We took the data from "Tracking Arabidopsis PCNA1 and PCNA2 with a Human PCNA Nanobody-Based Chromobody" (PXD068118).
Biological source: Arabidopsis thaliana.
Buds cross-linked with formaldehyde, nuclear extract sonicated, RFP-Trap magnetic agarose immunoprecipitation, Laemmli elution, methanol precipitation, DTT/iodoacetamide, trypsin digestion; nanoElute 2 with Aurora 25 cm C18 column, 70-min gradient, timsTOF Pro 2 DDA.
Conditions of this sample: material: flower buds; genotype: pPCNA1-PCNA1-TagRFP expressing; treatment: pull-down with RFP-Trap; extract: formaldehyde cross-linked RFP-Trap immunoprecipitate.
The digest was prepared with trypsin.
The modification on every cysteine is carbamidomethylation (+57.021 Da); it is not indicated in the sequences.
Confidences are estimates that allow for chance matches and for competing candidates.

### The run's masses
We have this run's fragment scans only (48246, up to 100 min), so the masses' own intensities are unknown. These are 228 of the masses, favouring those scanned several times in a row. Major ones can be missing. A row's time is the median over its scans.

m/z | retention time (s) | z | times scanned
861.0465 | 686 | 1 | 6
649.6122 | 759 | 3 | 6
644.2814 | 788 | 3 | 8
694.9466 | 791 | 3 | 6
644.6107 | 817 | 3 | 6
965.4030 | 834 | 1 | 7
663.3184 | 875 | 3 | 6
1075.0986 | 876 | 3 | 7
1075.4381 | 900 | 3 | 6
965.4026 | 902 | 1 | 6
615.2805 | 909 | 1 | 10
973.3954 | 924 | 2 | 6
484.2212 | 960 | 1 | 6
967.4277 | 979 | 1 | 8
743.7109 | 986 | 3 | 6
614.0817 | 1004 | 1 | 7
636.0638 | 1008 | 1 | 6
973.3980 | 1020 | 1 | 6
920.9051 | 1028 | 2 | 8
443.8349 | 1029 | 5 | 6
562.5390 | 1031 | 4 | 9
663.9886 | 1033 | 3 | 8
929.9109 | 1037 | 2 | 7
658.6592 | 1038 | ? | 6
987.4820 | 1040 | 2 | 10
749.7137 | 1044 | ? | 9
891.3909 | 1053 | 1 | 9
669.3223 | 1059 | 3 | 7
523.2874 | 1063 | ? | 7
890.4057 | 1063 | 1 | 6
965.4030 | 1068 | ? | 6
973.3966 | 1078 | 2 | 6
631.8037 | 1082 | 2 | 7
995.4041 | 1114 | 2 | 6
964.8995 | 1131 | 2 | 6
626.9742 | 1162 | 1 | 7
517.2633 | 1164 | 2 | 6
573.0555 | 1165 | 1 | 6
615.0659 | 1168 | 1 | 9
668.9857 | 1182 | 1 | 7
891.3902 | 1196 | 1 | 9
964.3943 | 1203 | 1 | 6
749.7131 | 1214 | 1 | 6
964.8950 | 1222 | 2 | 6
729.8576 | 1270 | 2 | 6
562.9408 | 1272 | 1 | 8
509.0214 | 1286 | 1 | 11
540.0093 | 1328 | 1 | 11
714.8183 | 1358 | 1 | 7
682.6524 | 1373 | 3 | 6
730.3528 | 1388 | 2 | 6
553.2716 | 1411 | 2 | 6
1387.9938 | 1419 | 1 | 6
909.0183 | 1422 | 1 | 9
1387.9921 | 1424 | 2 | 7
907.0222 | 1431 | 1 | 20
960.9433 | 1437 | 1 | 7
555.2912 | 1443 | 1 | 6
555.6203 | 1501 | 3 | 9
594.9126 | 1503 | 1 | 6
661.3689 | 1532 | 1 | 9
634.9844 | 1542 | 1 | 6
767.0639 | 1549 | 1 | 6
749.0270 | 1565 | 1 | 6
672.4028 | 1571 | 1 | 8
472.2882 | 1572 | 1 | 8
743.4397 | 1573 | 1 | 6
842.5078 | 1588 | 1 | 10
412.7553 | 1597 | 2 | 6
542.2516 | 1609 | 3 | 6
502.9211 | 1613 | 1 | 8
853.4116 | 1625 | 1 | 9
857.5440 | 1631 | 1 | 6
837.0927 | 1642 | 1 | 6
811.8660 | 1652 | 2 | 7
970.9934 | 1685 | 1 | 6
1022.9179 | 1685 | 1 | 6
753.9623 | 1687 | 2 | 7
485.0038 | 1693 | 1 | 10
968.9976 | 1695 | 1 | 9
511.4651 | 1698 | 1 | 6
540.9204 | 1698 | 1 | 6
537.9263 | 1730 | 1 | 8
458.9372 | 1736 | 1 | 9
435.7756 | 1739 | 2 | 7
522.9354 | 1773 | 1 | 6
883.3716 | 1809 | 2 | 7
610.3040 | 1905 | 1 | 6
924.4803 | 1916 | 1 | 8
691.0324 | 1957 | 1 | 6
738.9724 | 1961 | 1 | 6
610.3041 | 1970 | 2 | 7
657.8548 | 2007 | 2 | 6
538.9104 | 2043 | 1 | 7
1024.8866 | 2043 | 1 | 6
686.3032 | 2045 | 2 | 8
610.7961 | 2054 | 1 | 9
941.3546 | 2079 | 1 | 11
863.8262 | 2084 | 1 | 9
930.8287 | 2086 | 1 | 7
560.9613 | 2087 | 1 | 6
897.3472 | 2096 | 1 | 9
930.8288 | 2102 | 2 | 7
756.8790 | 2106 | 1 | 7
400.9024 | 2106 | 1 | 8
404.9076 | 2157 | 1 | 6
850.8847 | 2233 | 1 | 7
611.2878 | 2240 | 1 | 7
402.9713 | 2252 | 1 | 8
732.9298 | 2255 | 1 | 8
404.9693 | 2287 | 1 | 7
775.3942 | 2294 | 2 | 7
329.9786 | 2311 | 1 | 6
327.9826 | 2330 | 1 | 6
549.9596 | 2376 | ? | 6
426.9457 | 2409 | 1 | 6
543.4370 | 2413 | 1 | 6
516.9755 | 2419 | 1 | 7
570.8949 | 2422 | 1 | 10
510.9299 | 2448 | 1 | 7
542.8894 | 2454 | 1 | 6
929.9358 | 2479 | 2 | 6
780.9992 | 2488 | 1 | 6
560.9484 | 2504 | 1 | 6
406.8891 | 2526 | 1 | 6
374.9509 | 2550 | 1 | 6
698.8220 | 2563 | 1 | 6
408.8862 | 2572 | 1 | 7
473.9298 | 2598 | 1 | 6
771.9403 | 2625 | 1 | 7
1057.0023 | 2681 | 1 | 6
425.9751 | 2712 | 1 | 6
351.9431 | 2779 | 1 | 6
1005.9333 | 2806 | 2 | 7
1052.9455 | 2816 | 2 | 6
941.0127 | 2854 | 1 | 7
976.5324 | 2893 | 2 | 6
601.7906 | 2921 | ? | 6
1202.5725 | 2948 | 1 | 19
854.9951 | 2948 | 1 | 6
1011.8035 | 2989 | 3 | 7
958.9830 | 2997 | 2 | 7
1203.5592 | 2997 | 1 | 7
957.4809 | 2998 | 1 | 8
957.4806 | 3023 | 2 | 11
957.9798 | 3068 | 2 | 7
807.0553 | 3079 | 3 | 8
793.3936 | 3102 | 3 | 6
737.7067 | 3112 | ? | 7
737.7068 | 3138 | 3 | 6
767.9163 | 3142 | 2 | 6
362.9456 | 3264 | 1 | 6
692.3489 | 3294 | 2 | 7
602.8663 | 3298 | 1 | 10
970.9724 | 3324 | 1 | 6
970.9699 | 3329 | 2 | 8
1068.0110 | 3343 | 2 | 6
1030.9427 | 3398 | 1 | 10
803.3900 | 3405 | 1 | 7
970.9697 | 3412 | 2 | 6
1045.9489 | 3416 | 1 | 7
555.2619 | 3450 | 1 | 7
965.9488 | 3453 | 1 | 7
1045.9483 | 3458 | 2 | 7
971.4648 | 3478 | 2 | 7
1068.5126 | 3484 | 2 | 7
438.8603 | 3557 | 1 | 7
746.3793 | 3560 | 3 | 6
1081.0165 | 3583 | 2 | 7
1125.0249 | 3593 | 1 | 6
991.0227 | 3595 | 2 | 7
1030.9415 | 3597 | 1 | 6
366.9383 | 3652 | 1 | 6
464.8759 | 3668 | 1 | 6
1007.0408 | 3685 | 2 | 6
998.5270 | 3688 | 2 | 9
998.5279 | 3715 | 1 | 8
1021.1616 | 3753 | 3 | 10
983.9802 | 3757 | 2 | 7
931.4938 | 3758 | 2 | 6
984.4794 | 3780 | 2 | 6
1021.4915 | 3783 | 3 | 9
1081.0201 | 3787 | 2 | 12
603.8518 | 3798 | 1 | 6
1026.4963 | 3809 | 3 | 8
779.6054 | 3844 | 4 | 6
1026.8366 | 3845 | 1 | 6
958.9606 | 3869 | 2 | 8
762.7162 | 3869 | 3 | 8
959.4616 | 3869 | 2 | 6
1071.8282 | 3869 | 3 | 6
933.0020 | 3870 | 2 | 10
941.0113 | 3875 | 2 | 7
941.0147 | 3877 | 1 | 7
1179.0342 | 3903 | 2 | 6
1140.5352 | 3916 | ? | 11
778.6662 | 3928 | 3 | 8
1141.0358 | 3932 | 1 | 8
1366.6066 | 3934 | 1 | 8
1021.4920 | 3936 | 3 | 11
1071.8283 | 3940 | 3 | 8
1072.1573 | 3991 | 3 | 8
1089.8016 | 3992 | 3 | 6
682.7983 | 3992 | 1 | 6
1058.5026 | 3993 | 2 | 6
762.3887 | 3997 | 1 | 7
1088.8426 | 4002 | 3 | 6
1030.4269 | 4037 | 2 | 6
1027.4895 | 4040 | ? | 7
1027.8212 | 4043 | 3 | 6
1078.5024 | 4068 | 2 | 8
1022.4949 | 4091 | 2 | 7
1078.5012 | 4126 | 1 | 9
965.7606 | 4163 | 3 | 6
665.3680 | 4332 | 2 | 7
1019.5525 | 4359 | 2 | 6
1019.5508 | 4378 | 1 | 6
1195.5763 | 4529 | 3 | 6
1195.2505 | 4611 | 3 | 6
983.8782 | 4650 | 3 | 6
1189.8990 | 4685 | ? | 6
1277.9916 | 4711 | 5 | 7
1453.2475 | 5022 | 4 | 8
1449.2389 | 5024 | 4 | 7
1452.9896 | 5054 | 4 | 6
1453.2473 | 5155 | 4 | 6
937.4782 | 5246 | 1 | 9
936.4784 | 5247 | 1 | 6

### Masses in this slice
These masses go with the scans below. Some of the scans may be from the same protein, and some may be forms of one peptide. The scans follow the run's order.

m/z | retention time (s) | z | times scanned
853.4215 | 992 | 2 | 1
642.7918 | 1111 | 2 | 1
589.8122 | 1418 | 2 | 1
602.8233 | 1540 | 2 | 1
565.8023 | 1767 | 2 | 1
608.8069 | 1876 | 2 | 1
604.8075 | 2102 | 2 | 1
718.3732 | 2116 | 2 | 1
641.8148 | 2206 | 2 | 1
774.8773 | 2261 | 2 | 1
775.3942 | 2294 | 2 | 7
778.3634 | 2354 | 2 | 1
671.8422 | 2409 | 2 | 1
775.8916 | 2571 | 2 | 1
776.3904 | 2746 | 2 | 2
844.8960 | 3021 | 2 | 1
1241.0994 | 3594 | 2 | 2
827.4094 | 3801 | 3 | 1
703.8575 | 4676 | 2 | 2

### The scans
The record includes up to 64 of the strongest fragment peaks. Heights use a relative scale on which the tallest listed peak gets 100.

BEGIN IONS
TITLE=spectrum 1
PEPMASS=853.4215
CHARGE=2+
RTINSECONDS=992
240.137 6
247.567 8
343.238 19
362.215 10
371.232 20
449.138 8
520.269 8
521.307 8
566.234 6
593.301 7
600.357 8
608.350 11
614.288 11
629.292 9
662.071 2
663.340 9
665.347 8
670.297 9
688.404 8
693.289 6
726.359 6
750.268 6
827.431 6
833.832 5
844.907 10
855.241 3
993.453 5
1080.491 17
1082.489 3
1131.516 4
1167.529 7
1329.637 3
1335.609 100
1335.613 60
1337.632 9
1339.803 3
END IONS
Top candidate: VSALPASSSNEATNTTR
Confidence: 0.90
Lower-ranked matches: none found
Source protein: Transcription factor bHLH140 (BHLH140, Q9M041)
Peak labels: y(13) 1335.613; b(4) 371.232; y(10) 1080.491; b(7)-H2O 608.350; prec-NH3++ 844.907; y(6) 663.340; b(6)-H2O 521.307; y(11) 1167.529; b(3)-H2O 240.137; y(9) 993.453; b(14) 1329.637

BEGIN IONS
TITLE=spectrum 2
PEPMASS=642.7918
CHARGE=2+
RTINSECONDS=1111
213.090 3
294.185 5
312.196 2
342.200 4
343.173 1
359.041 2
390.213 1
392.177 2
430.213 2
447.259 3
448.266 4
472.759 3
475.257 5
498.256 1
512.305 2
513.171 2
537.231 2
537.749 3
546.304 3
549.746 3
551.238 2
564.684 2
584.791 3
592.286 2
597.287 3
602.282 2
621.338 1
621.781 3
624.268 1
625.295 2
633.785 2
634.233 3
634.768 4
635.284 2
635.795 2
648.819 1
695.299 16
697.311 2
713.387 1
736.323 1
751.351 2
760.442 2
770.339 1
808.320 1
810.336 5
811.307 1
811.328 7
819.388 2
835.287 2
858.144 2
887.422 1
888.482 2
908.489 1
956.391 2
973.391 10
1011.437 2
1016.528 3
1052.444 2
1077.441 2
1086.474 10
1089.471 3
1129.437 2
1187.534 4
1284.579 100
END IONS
Top candidate: PTLYDACETSK
Confidence: 0.99
Lower-ranked matches: none found
Source protein: Subtilisin-like protease SBT1.4 (SBT1.4, Q9LVJ1)
Peak labels: prec 1284.579; y(6) 695.299; y(9) 1086.474; y(8) 973.391; b(4) 475.257; b(3)-H2O 294.185; y(7) 810.336; y(10) 1187.534; a(4) 447.259; prec-H2O++ 633.785; b(3) 312.196; y(5) 624.268

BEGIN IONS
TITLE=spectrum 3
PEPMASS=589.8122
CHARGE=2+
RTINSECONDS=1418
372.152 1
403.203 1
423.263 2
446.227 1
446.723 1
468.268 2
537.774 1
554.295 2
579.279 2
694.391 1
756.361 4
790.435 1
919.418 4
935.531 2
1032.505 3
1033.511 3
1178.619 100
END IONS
Top candidate: AGDQIRDYIK
Confidence: 0.99
Lower-ranked matches: none found
Source protein: Subtilisin-like protease SBT1.4 (SBT1.4, Q9LVJ1)
Peak labels: prec 1178.619; b(7) 756.361; b(8) 919.418; y(8)-NH3 1033.511; b(9) 1032.505; y(9)++ 554.295; y(3) 423.263; y(7) 935.531; y(7)++ 468.268; b(4) 372.152; y(6)-NH3 790.435; y(5) 694.391

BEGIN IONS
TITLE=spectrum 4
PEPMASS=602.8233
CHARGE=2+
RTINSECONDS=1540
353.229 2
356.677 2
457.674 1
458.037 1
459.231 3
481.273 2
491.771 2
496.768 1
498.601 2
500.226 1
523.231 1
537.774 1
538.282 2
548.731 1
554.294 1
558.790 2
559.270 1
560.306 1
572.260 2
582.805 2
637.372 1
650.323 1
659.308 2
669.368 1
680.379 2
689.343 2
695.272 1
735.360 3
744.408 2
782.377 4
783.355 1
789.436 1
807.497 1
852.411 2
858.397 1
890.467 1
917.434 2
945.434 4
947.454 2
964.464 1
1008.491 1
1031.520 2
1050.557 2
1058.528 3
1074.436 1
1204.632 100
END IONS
Top candidate: [Delta:H(2)C(2)]-AGDQIRDYIK
Confidence: 0.35
Lower-ranked matches: none found
Source protein: Subtilisin-like protease SBT1.4 (SBT1.4, Q9LVJ1), if the peptide is right
Peak labels: prec 1204.632; b(8) 945.434; b(7) 782.377; b(9) 1058.528; y(8) 1050.557; y(4) 538.282; y(9)++ 554.294; b(6)-NH3 650.323

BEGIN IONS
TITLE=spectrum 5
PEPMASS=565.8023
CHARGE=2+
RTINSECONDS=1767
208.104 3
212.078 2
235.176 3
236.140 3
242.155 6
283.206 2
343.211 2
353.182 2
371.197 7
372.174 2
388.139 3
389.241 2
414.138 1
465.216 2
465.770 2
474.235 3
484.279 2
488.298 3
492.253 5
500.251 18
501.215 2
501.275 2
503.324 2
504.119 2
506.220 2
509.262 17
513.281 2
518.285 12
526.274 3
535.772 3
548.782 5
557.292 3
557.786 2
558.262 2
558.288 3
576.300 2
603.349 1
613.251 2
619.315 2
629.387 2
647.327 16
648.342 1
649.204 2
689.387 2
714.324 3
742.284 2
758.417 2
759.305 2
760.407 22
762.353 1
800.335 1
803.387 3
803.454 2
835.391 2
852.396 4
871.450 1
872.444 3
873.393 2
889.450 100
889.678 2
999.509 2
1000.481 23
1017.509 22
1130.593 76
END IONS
Top candidate: IQELEEELK
Confidence: 0.50
Lower-ranked matches: IQEIEEELK (0.50)
The I/L forms fit the peaks equally well.
Source protein: MATH domain and coiled-coil domain-containing protein At3g58210 (At3g58210, Q9M2J5) (or a close relative)
Peak labels for the first candidate: y(7) 889.450; prec 1130.593; y(8)-NH3 1000.481; y(8) 1017.509; y(6) 760.407; y(8)-H2O++ 500.251; y(8)++ 509.262; y(5) 647.327; y(4) 518.285; b(3) 371.197; prec-NH3++ 557.292; internal EEE 388.139; y(3) 389.241; y(8)-H2O 999.509; b(4) 484.279; b(3)-H2O 353.182; y(7)-H2O 871.450

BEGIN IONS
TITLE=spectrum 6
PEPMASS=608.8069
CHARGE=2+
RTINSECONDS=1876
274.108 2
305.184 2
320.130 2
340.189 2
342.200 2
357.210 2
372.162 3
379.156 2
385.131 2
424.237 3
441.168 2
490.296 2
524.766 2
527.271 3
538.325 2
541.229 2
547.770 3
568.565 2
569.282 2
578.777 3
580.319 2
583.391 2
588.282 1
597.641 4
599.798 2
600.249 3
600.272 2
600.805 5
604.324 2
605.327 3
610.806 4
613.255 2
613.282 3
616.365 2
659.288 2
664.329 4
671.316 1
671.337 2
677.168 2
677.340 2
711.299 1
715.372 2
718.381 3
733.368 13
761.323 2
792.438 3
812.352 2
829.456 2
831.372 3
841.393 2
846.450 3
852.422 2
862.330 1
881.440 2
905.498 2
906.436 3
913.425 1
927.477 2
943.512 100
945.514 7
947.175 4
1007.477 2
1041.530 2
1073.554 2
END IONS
Top candidate: SGEPIEDLATGK
Confidence: 0.99
Lower-ranked matches: none found
Source protein: Subtilisin-like protease SBT1.4 (SBT1.4, Q9LVJ1)
Peak labels: y(9) 943.512; y(7) 733.368; y(8) 846.450; b(6) 613.282; y(3) 305.184; y(6) 604.324; y(7)-H2O 715.372; internal EPI 340.189; prec-H2O++ 599.798; b(3) 274.108; b(8) 841.393

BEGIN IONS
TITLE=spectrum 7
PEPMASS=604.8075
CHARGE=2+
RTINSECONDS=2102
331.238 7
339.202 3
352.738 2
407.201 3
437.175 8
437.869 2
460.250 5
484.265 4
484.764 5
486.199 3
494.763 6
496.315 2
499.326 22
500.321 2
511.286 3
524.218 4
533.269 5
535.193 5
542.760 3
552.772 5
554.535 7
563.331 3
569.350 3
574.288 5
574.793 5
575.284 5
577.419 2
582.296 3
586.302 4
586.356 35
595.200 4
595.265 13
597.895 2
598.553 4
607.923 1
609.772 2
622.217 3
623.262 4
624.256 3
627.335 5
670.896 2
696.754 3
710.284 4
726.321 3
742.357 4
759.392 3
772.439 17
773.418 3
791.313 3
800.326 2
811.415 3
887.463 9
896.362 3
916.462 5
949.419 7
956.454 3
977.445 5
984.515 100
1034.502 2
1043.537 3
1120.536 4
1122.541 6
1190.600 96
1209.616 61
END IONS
Top candidate: AH[Oxidation]PDWSPAAIK
Confidence: 0.75
Lower-ranked matches: none found
Source protein: Subtilisin-like protease SBT1.4 (SBT1.4, Q9LVJ1), if the peptide is right
Peak labels: y(9) 984.515; y(6) 586.356; y(5) 499.326; y(7) 772.439; a(5) 595.265; y(8) 887.463; b(4) 437.175; b(9) 949.419; y(3) 331.238; y(10)-NH3 1120.536; b(5) 623.262; b(6) 710.284; internal PDWS 486.199

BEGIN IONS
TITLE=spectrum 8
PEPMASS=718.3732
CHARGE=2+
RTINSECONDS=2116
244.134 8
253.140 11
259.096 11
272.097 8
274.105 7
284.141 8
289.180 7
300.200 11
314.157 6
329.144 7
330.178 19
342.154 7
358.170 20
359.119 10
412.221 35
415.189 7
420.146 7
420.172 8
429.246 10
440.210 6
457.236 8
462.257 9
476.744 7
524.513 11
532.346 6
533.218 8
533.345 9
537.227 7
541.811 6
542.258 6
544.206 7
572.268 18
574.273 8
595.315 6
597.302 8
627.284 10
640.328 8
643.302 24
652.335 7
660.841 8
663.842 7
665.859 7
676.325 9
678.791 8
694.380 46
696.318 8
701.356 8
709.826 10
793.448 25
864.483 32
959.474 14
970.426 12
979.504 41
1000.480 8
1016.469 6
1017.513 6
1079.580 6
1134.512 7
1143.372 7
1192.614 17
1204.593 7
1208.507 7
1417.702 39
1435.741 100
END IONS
Top candidate: VGSNVDAVYEVGVK
Confidence: 0.99
Lower-ranked matches: none found
Source protein: Subtilisin-like protease SBT1.4 (SBT1.4, Q9LVJ1)
Peak labels: prec 1435.741; y(6) 694.380; y(9) 979.504; y(8) 864.483; y(7) 793.448; b(7) 643.302; b(4) 358.170; a(4) 330.178; b(6) 572.268; y(11) 1192.614; a(5) 429.246; b(5) 457.236; y(12)++ 640.328; b(3) 244.134; internal NVD 329.144; b(5)-NH3 440.210; b(10)-H2O 1016.469

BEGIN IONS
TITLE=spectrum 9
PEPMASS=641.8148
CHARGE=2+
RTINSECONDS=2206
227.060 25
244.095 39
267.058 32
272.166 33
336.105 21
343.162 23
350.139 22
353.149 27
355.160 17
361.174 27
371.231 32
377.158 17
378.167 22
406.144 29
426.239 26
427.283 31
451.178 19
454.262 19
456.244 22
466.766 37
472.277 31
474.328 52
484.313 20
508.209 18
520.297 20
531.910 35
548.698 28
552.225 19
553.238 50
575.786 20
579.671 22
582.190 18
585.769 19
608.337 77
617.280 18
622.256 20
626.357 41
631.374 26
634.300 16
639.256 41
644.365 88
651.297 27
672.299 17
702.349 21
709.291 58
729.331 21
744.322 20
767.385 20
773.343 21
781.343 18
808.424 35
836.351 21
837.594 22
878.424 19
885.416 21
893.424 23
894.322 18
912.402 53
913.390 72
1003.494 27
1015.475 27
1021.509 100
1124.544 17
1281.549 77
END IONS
Top candidate: SALVTTAYDVEN
Confidence: 0.99
Lower-ranked matches: none found
Source protein: Subtilisin-like protease SBT1.4 (SBT1.4, Q9LVJ1)
Peak labels: b(10) 1021.509; b(7) 644.365; y(8) 912.402; y(5) 639.256; b(7)-H2O 626.357; y(2)-H2O 244.095; b(4) 371.231; b(5) 472.277; y(3) 361.174; b(10)-H2O 1003.494; y(3)-H2O 343.162; internal YDV 378.167; b(5)-H2O 454.262; y(10) 1124.544

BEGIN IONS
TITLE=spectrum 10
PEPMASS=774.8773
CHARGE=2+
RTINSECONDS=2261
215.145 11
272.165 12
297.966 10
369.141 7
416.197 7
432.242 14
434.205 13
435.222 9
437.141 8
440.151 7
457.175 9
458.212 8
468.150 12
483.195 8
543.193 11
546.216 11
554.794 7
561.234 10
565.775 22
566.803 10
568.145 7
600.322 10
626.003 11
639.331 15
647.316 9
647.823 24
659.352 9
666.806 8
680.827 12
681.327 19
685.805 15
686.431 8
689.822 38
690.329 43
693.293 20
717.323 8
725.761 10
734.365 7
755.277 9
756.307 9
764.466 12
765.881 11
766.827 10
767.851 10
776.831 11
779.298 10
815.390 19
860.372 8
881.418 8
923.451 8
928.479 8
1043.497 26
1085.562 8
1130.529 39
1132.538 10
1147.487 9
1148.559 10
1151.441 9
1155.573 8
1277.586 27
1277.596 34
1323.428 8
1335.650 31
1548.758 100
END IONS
Top candidate: AVTFSDLH[Oxidation]TEEGVK
Confidence: 0.70
Lower-ranked matches: none found
Source protein: Elongation factor 1-beta 2 (At5g19510, Q9SCX3), if the peptide is right
Peak labels: prec 1548.758; y(12)++ isotope 690.329; y(10) 1130.529; y(12)++ 689.822; y(11) 1277.596; y(9) 1043.497; y(10)++ 565.775; y(7) 815.390; y(12)-NH3++ 681.327; y(4) 432.242; y(12)-H2O++ 680.827; b(3) 272.165; prec-H2O++ 765.881; internal VTFS 435.222; y(8) 928.479; b(7) 734.365

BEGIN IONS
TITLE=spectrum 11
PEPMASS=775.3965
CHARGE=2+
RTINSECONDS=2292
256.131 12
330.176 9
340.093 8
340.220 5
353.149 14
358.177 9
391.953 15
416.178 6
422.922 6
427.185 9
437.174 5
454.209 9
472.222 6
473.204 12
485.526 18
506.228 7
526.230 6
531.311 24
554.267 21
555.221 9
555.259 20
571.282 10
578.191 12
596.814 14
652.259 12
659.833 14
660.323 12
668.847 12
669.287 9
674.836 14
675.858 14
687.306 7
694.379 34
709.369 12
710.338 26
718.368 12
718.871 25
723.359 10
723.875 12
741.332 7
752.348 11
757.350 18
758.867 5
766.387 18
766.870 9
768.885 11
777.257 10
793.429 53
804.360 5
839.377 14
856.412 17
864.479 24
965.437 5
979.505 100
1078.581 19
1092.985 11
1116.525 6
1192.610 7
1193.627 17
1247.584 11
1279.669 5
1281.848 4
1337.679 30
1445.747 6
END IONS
Against scan 8, the neutral mass is about 114.05 Da heavier. Shared peaks include that scan's y(6), y(8), y(9) and y(11). Moved by the same mass: scan 8's b(3) to 358.177 (b(4) here), b(4) to 472.222 (b(5) here), b(5) to 571.282 (b(6) here), b(7) to 757.350 (b(8) here).
Top candidate: NVGSNVDAVYEVGVK
Confidence: 0.99
Lower-ranked matches: none found
Source protein: Subtilisin-like protease SBT1.4 (SBT1.4, Q9LVJ1)
Peak labels: y(9) 979.505; y(6) 694.379; y(5) 531.311; y(8) 864.479; b(6)-NH3 554.267; y(10) 1078.581; prec-H2O++ 766.387; b(8) 757.350; b(9) 856.412; y(13)-H2O++ 659.833; y(11)++ 596.814; b(9)-NH3 839.377; y(13)++ 668.847; y(13)-NH3++ 660.323; y(14)-H2O++ 709.369; y(14)++ 718.368; b(12) 1247.584; b(6) 571.282; b(4) 358.177; b(7)-NH3 669.287; a(4) 330.176; prec-NH3++ 766.870; b(5)-H2O 454.209; y(11) 1192.610; internal SNVD 416.178; b(5) 472.222; y(12) 1279.669

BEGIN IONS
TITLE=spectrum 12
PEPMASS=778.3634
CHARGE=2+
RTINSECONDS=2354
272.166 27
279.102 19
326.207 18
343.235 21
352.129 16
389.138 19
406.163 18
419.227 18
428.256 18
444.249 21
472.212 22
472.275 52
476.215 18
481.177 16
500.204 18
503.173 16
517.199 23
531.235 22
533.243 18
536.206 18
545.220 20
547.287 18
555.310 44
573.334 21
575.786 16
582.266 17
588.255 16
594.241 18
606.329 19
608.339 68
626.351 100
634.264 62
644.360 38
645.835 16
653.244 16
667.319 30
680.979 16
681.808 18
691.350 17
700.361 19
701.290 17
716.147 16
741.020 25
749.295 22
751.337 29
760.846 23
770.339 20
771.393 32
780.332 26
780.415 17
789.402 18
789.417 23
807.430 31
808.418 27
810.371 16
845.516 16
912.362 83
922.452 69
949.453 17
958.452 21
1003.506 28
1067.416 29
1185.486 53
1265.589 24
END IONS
Against scan 9, this peptide measures about 273.10 Da heavier. Recurring here: that scan's b(5) and b(7). Shifted by that mass: that scan's y(3) to 634.264 (y(6) here), y(5) to 912.362 (y(8) here), y(8) to 1185.486 (y(11) here).
Top candidate: SALVTTAYDVENSGE
Confidence: 0.99
Lower-ranked matches: none found
Source protein: Subtilisin-like protease SBT1.4 (SBT1.4, Q9LVJ1)
Peak labels: b(7)-H2O 626.351; y(8) 912.362; b(9) 922.452; y(6) 634.264; y(11) 1185.486; b(5) 472.275; b(6)-H2O 555.310; b(7) 644.360; b(8) 807.430; y(10)-NH3 1067.416; b(10)-H2O 1003.506; y(5)-H2O 517.199; b(8)-H2O 789.417; y(7) 749.295; b(6) 573.334; y(4)-NH3 389.138; y(4) 406.163

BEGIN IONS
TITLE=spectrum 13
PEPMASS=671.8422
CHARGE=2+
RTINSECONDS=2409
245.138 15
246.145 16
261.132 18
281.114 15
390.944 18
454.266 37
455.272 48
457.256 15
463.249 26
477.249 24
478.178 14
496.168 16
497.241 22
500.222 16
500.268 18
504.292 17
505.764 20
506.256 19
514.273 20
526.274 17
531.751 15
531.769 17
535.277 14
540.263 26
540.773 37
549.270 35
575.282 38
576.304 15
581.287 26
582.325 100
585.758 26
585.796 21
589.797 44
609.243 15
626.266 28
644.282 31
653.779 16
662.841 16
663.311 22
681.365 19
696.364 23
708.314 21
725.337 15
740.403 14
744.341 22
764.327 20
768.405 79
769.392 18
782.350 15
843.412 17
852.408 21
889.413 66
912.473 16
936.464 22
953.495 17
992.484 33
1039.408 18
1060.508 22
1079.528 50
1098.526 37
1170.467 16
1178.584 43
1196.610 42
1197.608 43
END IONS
Top candidate: SPVAVQWGQGSVQ
Confidence: 0.99
Lower-ranked matches: none found
Source protein: Subtilisin-like protease SBT1.4 (SBT1.4, Q9LVJ1)
Peak labels: b(6) 582.325; b(7) 768.405; y(8) 889.413; b(11)-H2O 1079.528; b(12)-H2O 1178.584; b(12) isotope 1197.608; b(12) 1196.610; y(6) 575.282; b(5) 454.266; y(7)-NH3 744.341; b(9)-NH3 936.464; b(9) 953.495; internal QWGQ 500.222; y(2) 246.145; prec-H2O++ 662.841

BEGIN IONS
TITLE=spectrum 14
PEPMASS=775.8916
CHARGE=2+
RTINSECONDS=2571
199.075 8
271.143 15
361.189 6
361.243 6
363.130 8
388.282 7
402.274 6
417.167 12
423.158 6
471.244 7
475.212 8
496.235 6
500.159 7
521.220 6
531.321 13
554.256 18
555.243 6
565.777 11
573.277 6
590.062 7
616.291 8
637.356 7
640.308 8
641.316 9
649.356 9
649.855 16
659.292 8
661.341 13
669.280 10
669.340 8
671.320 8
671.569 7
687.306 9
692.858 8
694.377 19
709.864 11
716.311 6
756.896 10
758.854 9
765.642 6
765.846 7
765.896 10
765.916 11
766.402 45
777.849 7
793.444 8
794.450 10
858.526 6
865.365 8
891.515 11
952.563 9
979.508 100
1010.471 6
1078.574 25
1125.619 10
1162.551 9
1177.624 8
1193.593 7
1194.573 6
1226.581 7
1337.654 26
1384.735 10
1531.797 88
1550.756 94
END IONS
Compared with scan 11, the neutral mass is about 0.99 Da heavier. Recurring here: that scan's y(5), y(6), y(9) and y(10). Shifted by that mass, divided by the ion's charge: that scan's y(11) to 1193.593, y(13)++ to 669.340.
Top candidate: NVGSN[Deamidated]VDAVYEVGVK
Confidence: 0.98
Lower-ranked matches: none found
Source protein: Subtilisin-like protease SBT1.4 (SBT1.4, Q9LVJ1)
Peak labels: y(9) 979.508; y(13) 1337.654; y(10) 1078.574; y(6) 694.377; b(6)-H2O 554.256; b(3) 271.143; y(5) 531.321; y(14)-H2O++ 709.864; b(7)-H2O 669.280; b(7) 687.306; y(7) 793.444; y(13)++ 669.340; y(11) 1193.593; y(4) 402.274; b(6)-NH3 555.243

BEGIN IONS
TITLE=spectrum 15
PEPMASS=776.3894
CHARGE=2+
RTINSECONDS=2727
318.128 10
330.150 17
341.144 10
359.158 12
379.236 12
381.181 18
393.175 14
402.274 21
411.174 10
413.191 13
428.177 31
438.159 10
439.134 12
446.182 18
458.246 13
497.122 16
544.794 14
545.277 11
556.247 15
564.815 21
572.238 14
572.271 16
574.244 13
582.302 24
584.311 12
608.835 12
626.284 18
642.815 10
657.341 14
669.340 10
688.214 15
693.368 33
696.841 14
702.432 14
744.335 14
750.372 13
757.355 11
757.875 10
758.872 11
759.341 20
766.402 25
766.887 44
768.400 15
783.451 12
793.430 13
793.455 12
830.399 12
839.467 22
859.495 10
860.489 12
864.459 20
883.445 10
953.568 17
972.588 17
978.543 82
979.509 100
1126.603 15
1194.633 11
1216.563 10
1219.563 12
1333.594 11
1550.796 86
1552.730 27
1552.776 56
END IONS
Top candidate: N[Deamidated]VGSNVDAVYEVGVK as its M+1 isotope
Confidence: 0.40
Lower-ranked matches: NVGSN[Deamidated]VDAVYEVGVK as its M+1 isotope (0.10)
Source protein: Subtilisin-like protease SBT1.4 (SBT1.4, Q9LVJ1), if the peptide is right
Peak labels for the first candidate: y(9) 979.509; prec-H2O++ 766.887; y(4) 402.274; b(6) 572.271; b(4) 359.158; y(7) 793.455; b(4)-H2O 341.144

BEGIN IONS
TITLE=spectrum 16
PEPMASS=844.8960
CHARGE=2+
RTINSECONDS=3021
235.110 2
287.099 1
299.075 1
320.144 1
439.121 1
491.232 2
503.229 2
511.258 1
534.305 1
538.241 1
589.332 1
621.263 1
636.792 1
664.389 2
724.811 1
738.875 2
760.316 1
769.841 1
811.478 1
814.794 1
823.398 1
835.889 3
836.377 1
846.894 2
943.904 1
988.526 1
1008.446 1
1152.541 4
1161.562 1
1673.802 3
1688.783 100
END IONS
Top candidate: HN[Deamidated]GNISFDDVTEIAR
Confidence: 0.50
Lower-ranked matches: HNGN[Deamidated]ISFDDVTEIAR (0.05)
Localization is not certain.
Source protein: Large ribosomal subunit protein uL11z (RPL12A, P50883) (or a close relative), if the peptide is right
Peak labels for the first candidate: prec 1688.783; y(10) 1152.541; prec-H2O++ 835.889; y(5) 589.332; prec-NH3++ 836.377

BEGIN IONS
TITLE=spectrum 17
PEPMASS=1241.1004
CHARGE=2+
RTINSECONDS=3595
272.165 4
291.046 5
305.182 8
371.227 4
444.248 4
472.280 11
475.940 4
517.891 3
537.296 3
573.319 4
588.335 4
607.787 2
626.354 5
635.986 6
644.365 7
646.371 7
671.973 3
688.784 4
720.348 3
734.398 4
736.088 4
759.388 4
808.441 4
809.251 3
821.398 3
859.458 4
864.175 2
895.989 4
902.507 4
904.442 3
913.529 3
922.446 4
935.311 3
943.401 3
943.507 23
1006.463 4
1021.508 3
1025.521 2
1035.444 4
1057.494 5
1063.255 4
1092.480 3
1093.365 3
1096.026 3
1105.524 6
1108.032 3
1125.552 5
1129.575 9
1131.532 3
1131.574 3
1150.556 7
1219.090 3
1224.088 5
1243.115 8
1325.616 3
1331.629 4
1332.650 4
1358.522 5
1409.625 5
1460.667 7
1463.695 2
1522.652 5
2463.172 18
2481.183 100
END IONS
Against scan 12, the neutral mass is about 925.47 Da heavier. The peaks in common include scan 12's b(5), b(7) and b(9). Shifted by that mass: that scan's y(4) to 1331.629 (y(13) here).
Top candidate: SALVTTAYDVEN[Deamidated]SGEPIEDLATGK
Confidence: 0.95
Lower-ranked matches: none found
Source protein: Subtilisin-like protease SBT1.4 (SBT1.4, Q9LVJ1)
Peak labels: prec 2481.183; y(9) 943.507; b(5) 472.280; y(11) 1129.575; y(3) 305.182; b(7) 644.365; b(11) 1150.556; y(14) 1460.667; y(21)++ 1105.524; b(14) 1409.625; b(7)-H2O 626.354; b(9) 922.446; b(6) 573.319; b(3) 272.165; b(4) 371.227; y(13) 1331.629; b(9)-H2O 904.442; b(10) 1021.508

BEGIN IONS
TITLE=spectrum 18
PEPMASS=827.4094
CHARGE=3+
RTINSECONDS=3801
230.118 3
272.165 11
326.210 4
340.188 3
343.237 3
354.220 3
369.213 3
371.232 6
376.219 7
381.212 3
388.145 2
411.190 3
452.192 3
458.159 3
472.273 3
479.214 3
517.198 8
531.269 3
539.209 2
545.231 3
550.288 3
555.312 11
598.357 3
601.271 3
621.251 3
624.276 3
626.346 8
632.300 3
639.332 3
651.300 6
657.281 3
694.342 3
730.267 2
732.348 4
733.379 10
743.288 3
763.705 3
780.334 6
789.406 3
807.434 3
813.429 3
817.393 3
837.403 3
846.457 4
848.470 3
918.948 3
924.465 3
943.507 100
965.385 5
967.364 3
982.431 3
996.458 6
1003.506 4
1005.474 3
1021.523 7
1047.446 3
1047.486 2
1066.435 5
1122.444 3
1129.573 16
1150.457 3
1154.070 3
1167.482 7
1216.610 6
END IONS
Against scan 17, the neutral mass is about 0.98 Da lighter. Shared peaks include that scan's b(3), b(4), b(5), b(10), y(9) and y(11).
Top candidate: SALVTTAYDVENSGEPIEDLATGK
Confidence: 0.90
Lower-ranked matches: none found
Source protein: Subtilisin-like protease SBT1.4 (SBT1.4, Q9LVJ1)
Peak labels: y(9) 943.507; y(11) 1129.573; b(3) 272.165; b(6)-H2O 555.312; y(7) 733.379; b(7)-H2O 626.346; b(10) 1021.523; y(4) 376.219; b(4) 371.232; y(12) 1216.610; y(19)-NH3++ 996.458; y(8) 846.457; b(10)-H2O 1003.506; internal EPI 340.188; b(8)-H2O 789.406; b(8) 807.434; a(4) 343.237; b(5) 472.273; y(16)++ 837.403; internal ENSG 388.145

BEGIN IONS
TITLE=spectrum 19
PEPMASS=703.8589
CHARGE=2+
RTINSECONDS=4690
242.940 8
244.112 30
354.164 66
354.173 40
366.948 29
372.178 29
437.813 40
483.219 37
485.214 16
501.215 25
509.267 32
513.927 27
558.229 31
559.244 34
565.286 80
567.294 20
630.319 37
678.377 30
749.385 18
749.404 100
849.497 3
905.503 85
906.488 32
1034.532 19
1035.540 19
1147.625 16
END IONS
Top candidate: EELEEIVEFLR as its M+1 isotope
Confidence: 0.30
Lower-ranked matches: none found
Source protein: ATP-dependent zinc metalloprotease FTSH 7, chloroplastic (FTSH7, Q9SD67), if the peptide is right
Peak labels: y(7) 905.503; b(3)-H2O 354.164; y(10)-NH3++ 630.319; y(8)-NH3++ 509.267; b(3) 372.178; b(4) 501.215; y(9) 1147.625

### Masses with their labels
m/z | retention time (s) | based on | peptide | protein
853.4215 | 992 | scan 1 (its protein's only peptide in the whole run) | VSALPASSSNEATNTTR | BHLH140 (rests on one peptide)
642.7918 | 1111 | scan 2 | PTLYDACETSK | SBT1.4
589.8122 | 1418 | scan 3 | AGDQIRDYIK | SBT1.4
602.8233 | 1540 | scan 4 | [Delta:H(2)C(2)]-AGDQIRDYIK (only a guess) | SBT1.4, if the peptide is right
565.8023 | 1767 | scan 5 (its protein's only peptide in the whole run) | IQELEEELK (I or L uncertain) | At3g58210 (or a close relative) (rests on one peptide)
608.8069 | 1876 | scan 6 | SGEPIEDLATGK | SBT1.4
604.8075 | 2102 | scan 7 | AH[Oxidation]PDWSPAAIK (uncertain) | SBT1.4, if the peptide is right
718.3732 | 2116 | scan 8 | VGSNVDAVYEVGVK | SBT1.4
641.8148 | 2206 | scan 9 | SALVTTAYDVEN | SBT1.4
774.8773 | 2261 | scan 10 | AVTFSDLH[Oxidation]TEEGVK (uncertain) | At5g19510, if the peptide is right
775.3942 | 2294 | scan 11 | NVGSNVDAVYEVGVK | SBT1.4
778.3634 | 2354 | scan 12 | SALVTTAYDVENSGE | SBT1.4
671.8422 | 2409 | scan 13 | SPVAVQWGQGSVQ | SBT1.4
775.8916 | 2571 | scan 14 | NVGSN[Deamidated]VDAVYEVGVK | SBT1.4
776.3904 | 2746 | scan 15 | N[Deamidated]VGSNVDAVYEVGVK as its M+1 isotope (only a guess) | SBT1.4, if the peptide is right
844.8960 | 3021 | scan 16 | HN[Deamidated]GNISFDDVTEIAR (uncertain) | RPL12A (or a close relative), if the peptide is right
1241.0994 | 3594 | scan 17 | SALVTTAYDVEN[Deamidated]SGEPIEDLATGK | SBT1.4
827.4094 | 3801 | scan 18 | SALVTTAYDVENSGEPIEDLATGK | SBT1.4
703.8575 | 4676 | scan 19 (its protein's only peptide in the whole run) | EELEEIVEFLR as its M+1 isotope (only a guess) | FTSH7, if the peptide is right (rests on one peptide)

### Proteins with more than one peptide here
- Scans 2, 3, 6, 8, 9, 11, 12, 13, 14, 17 and 18: 9 peptides of Subtilisin-like protease SBT1.4 (SBT1.4, Q9LVJ1). These scans cover residues 456-465, 573-596, 648-658, 689-703 and 763-775 of its 777 residues. Scans 4, 7 and 15 may belong here too.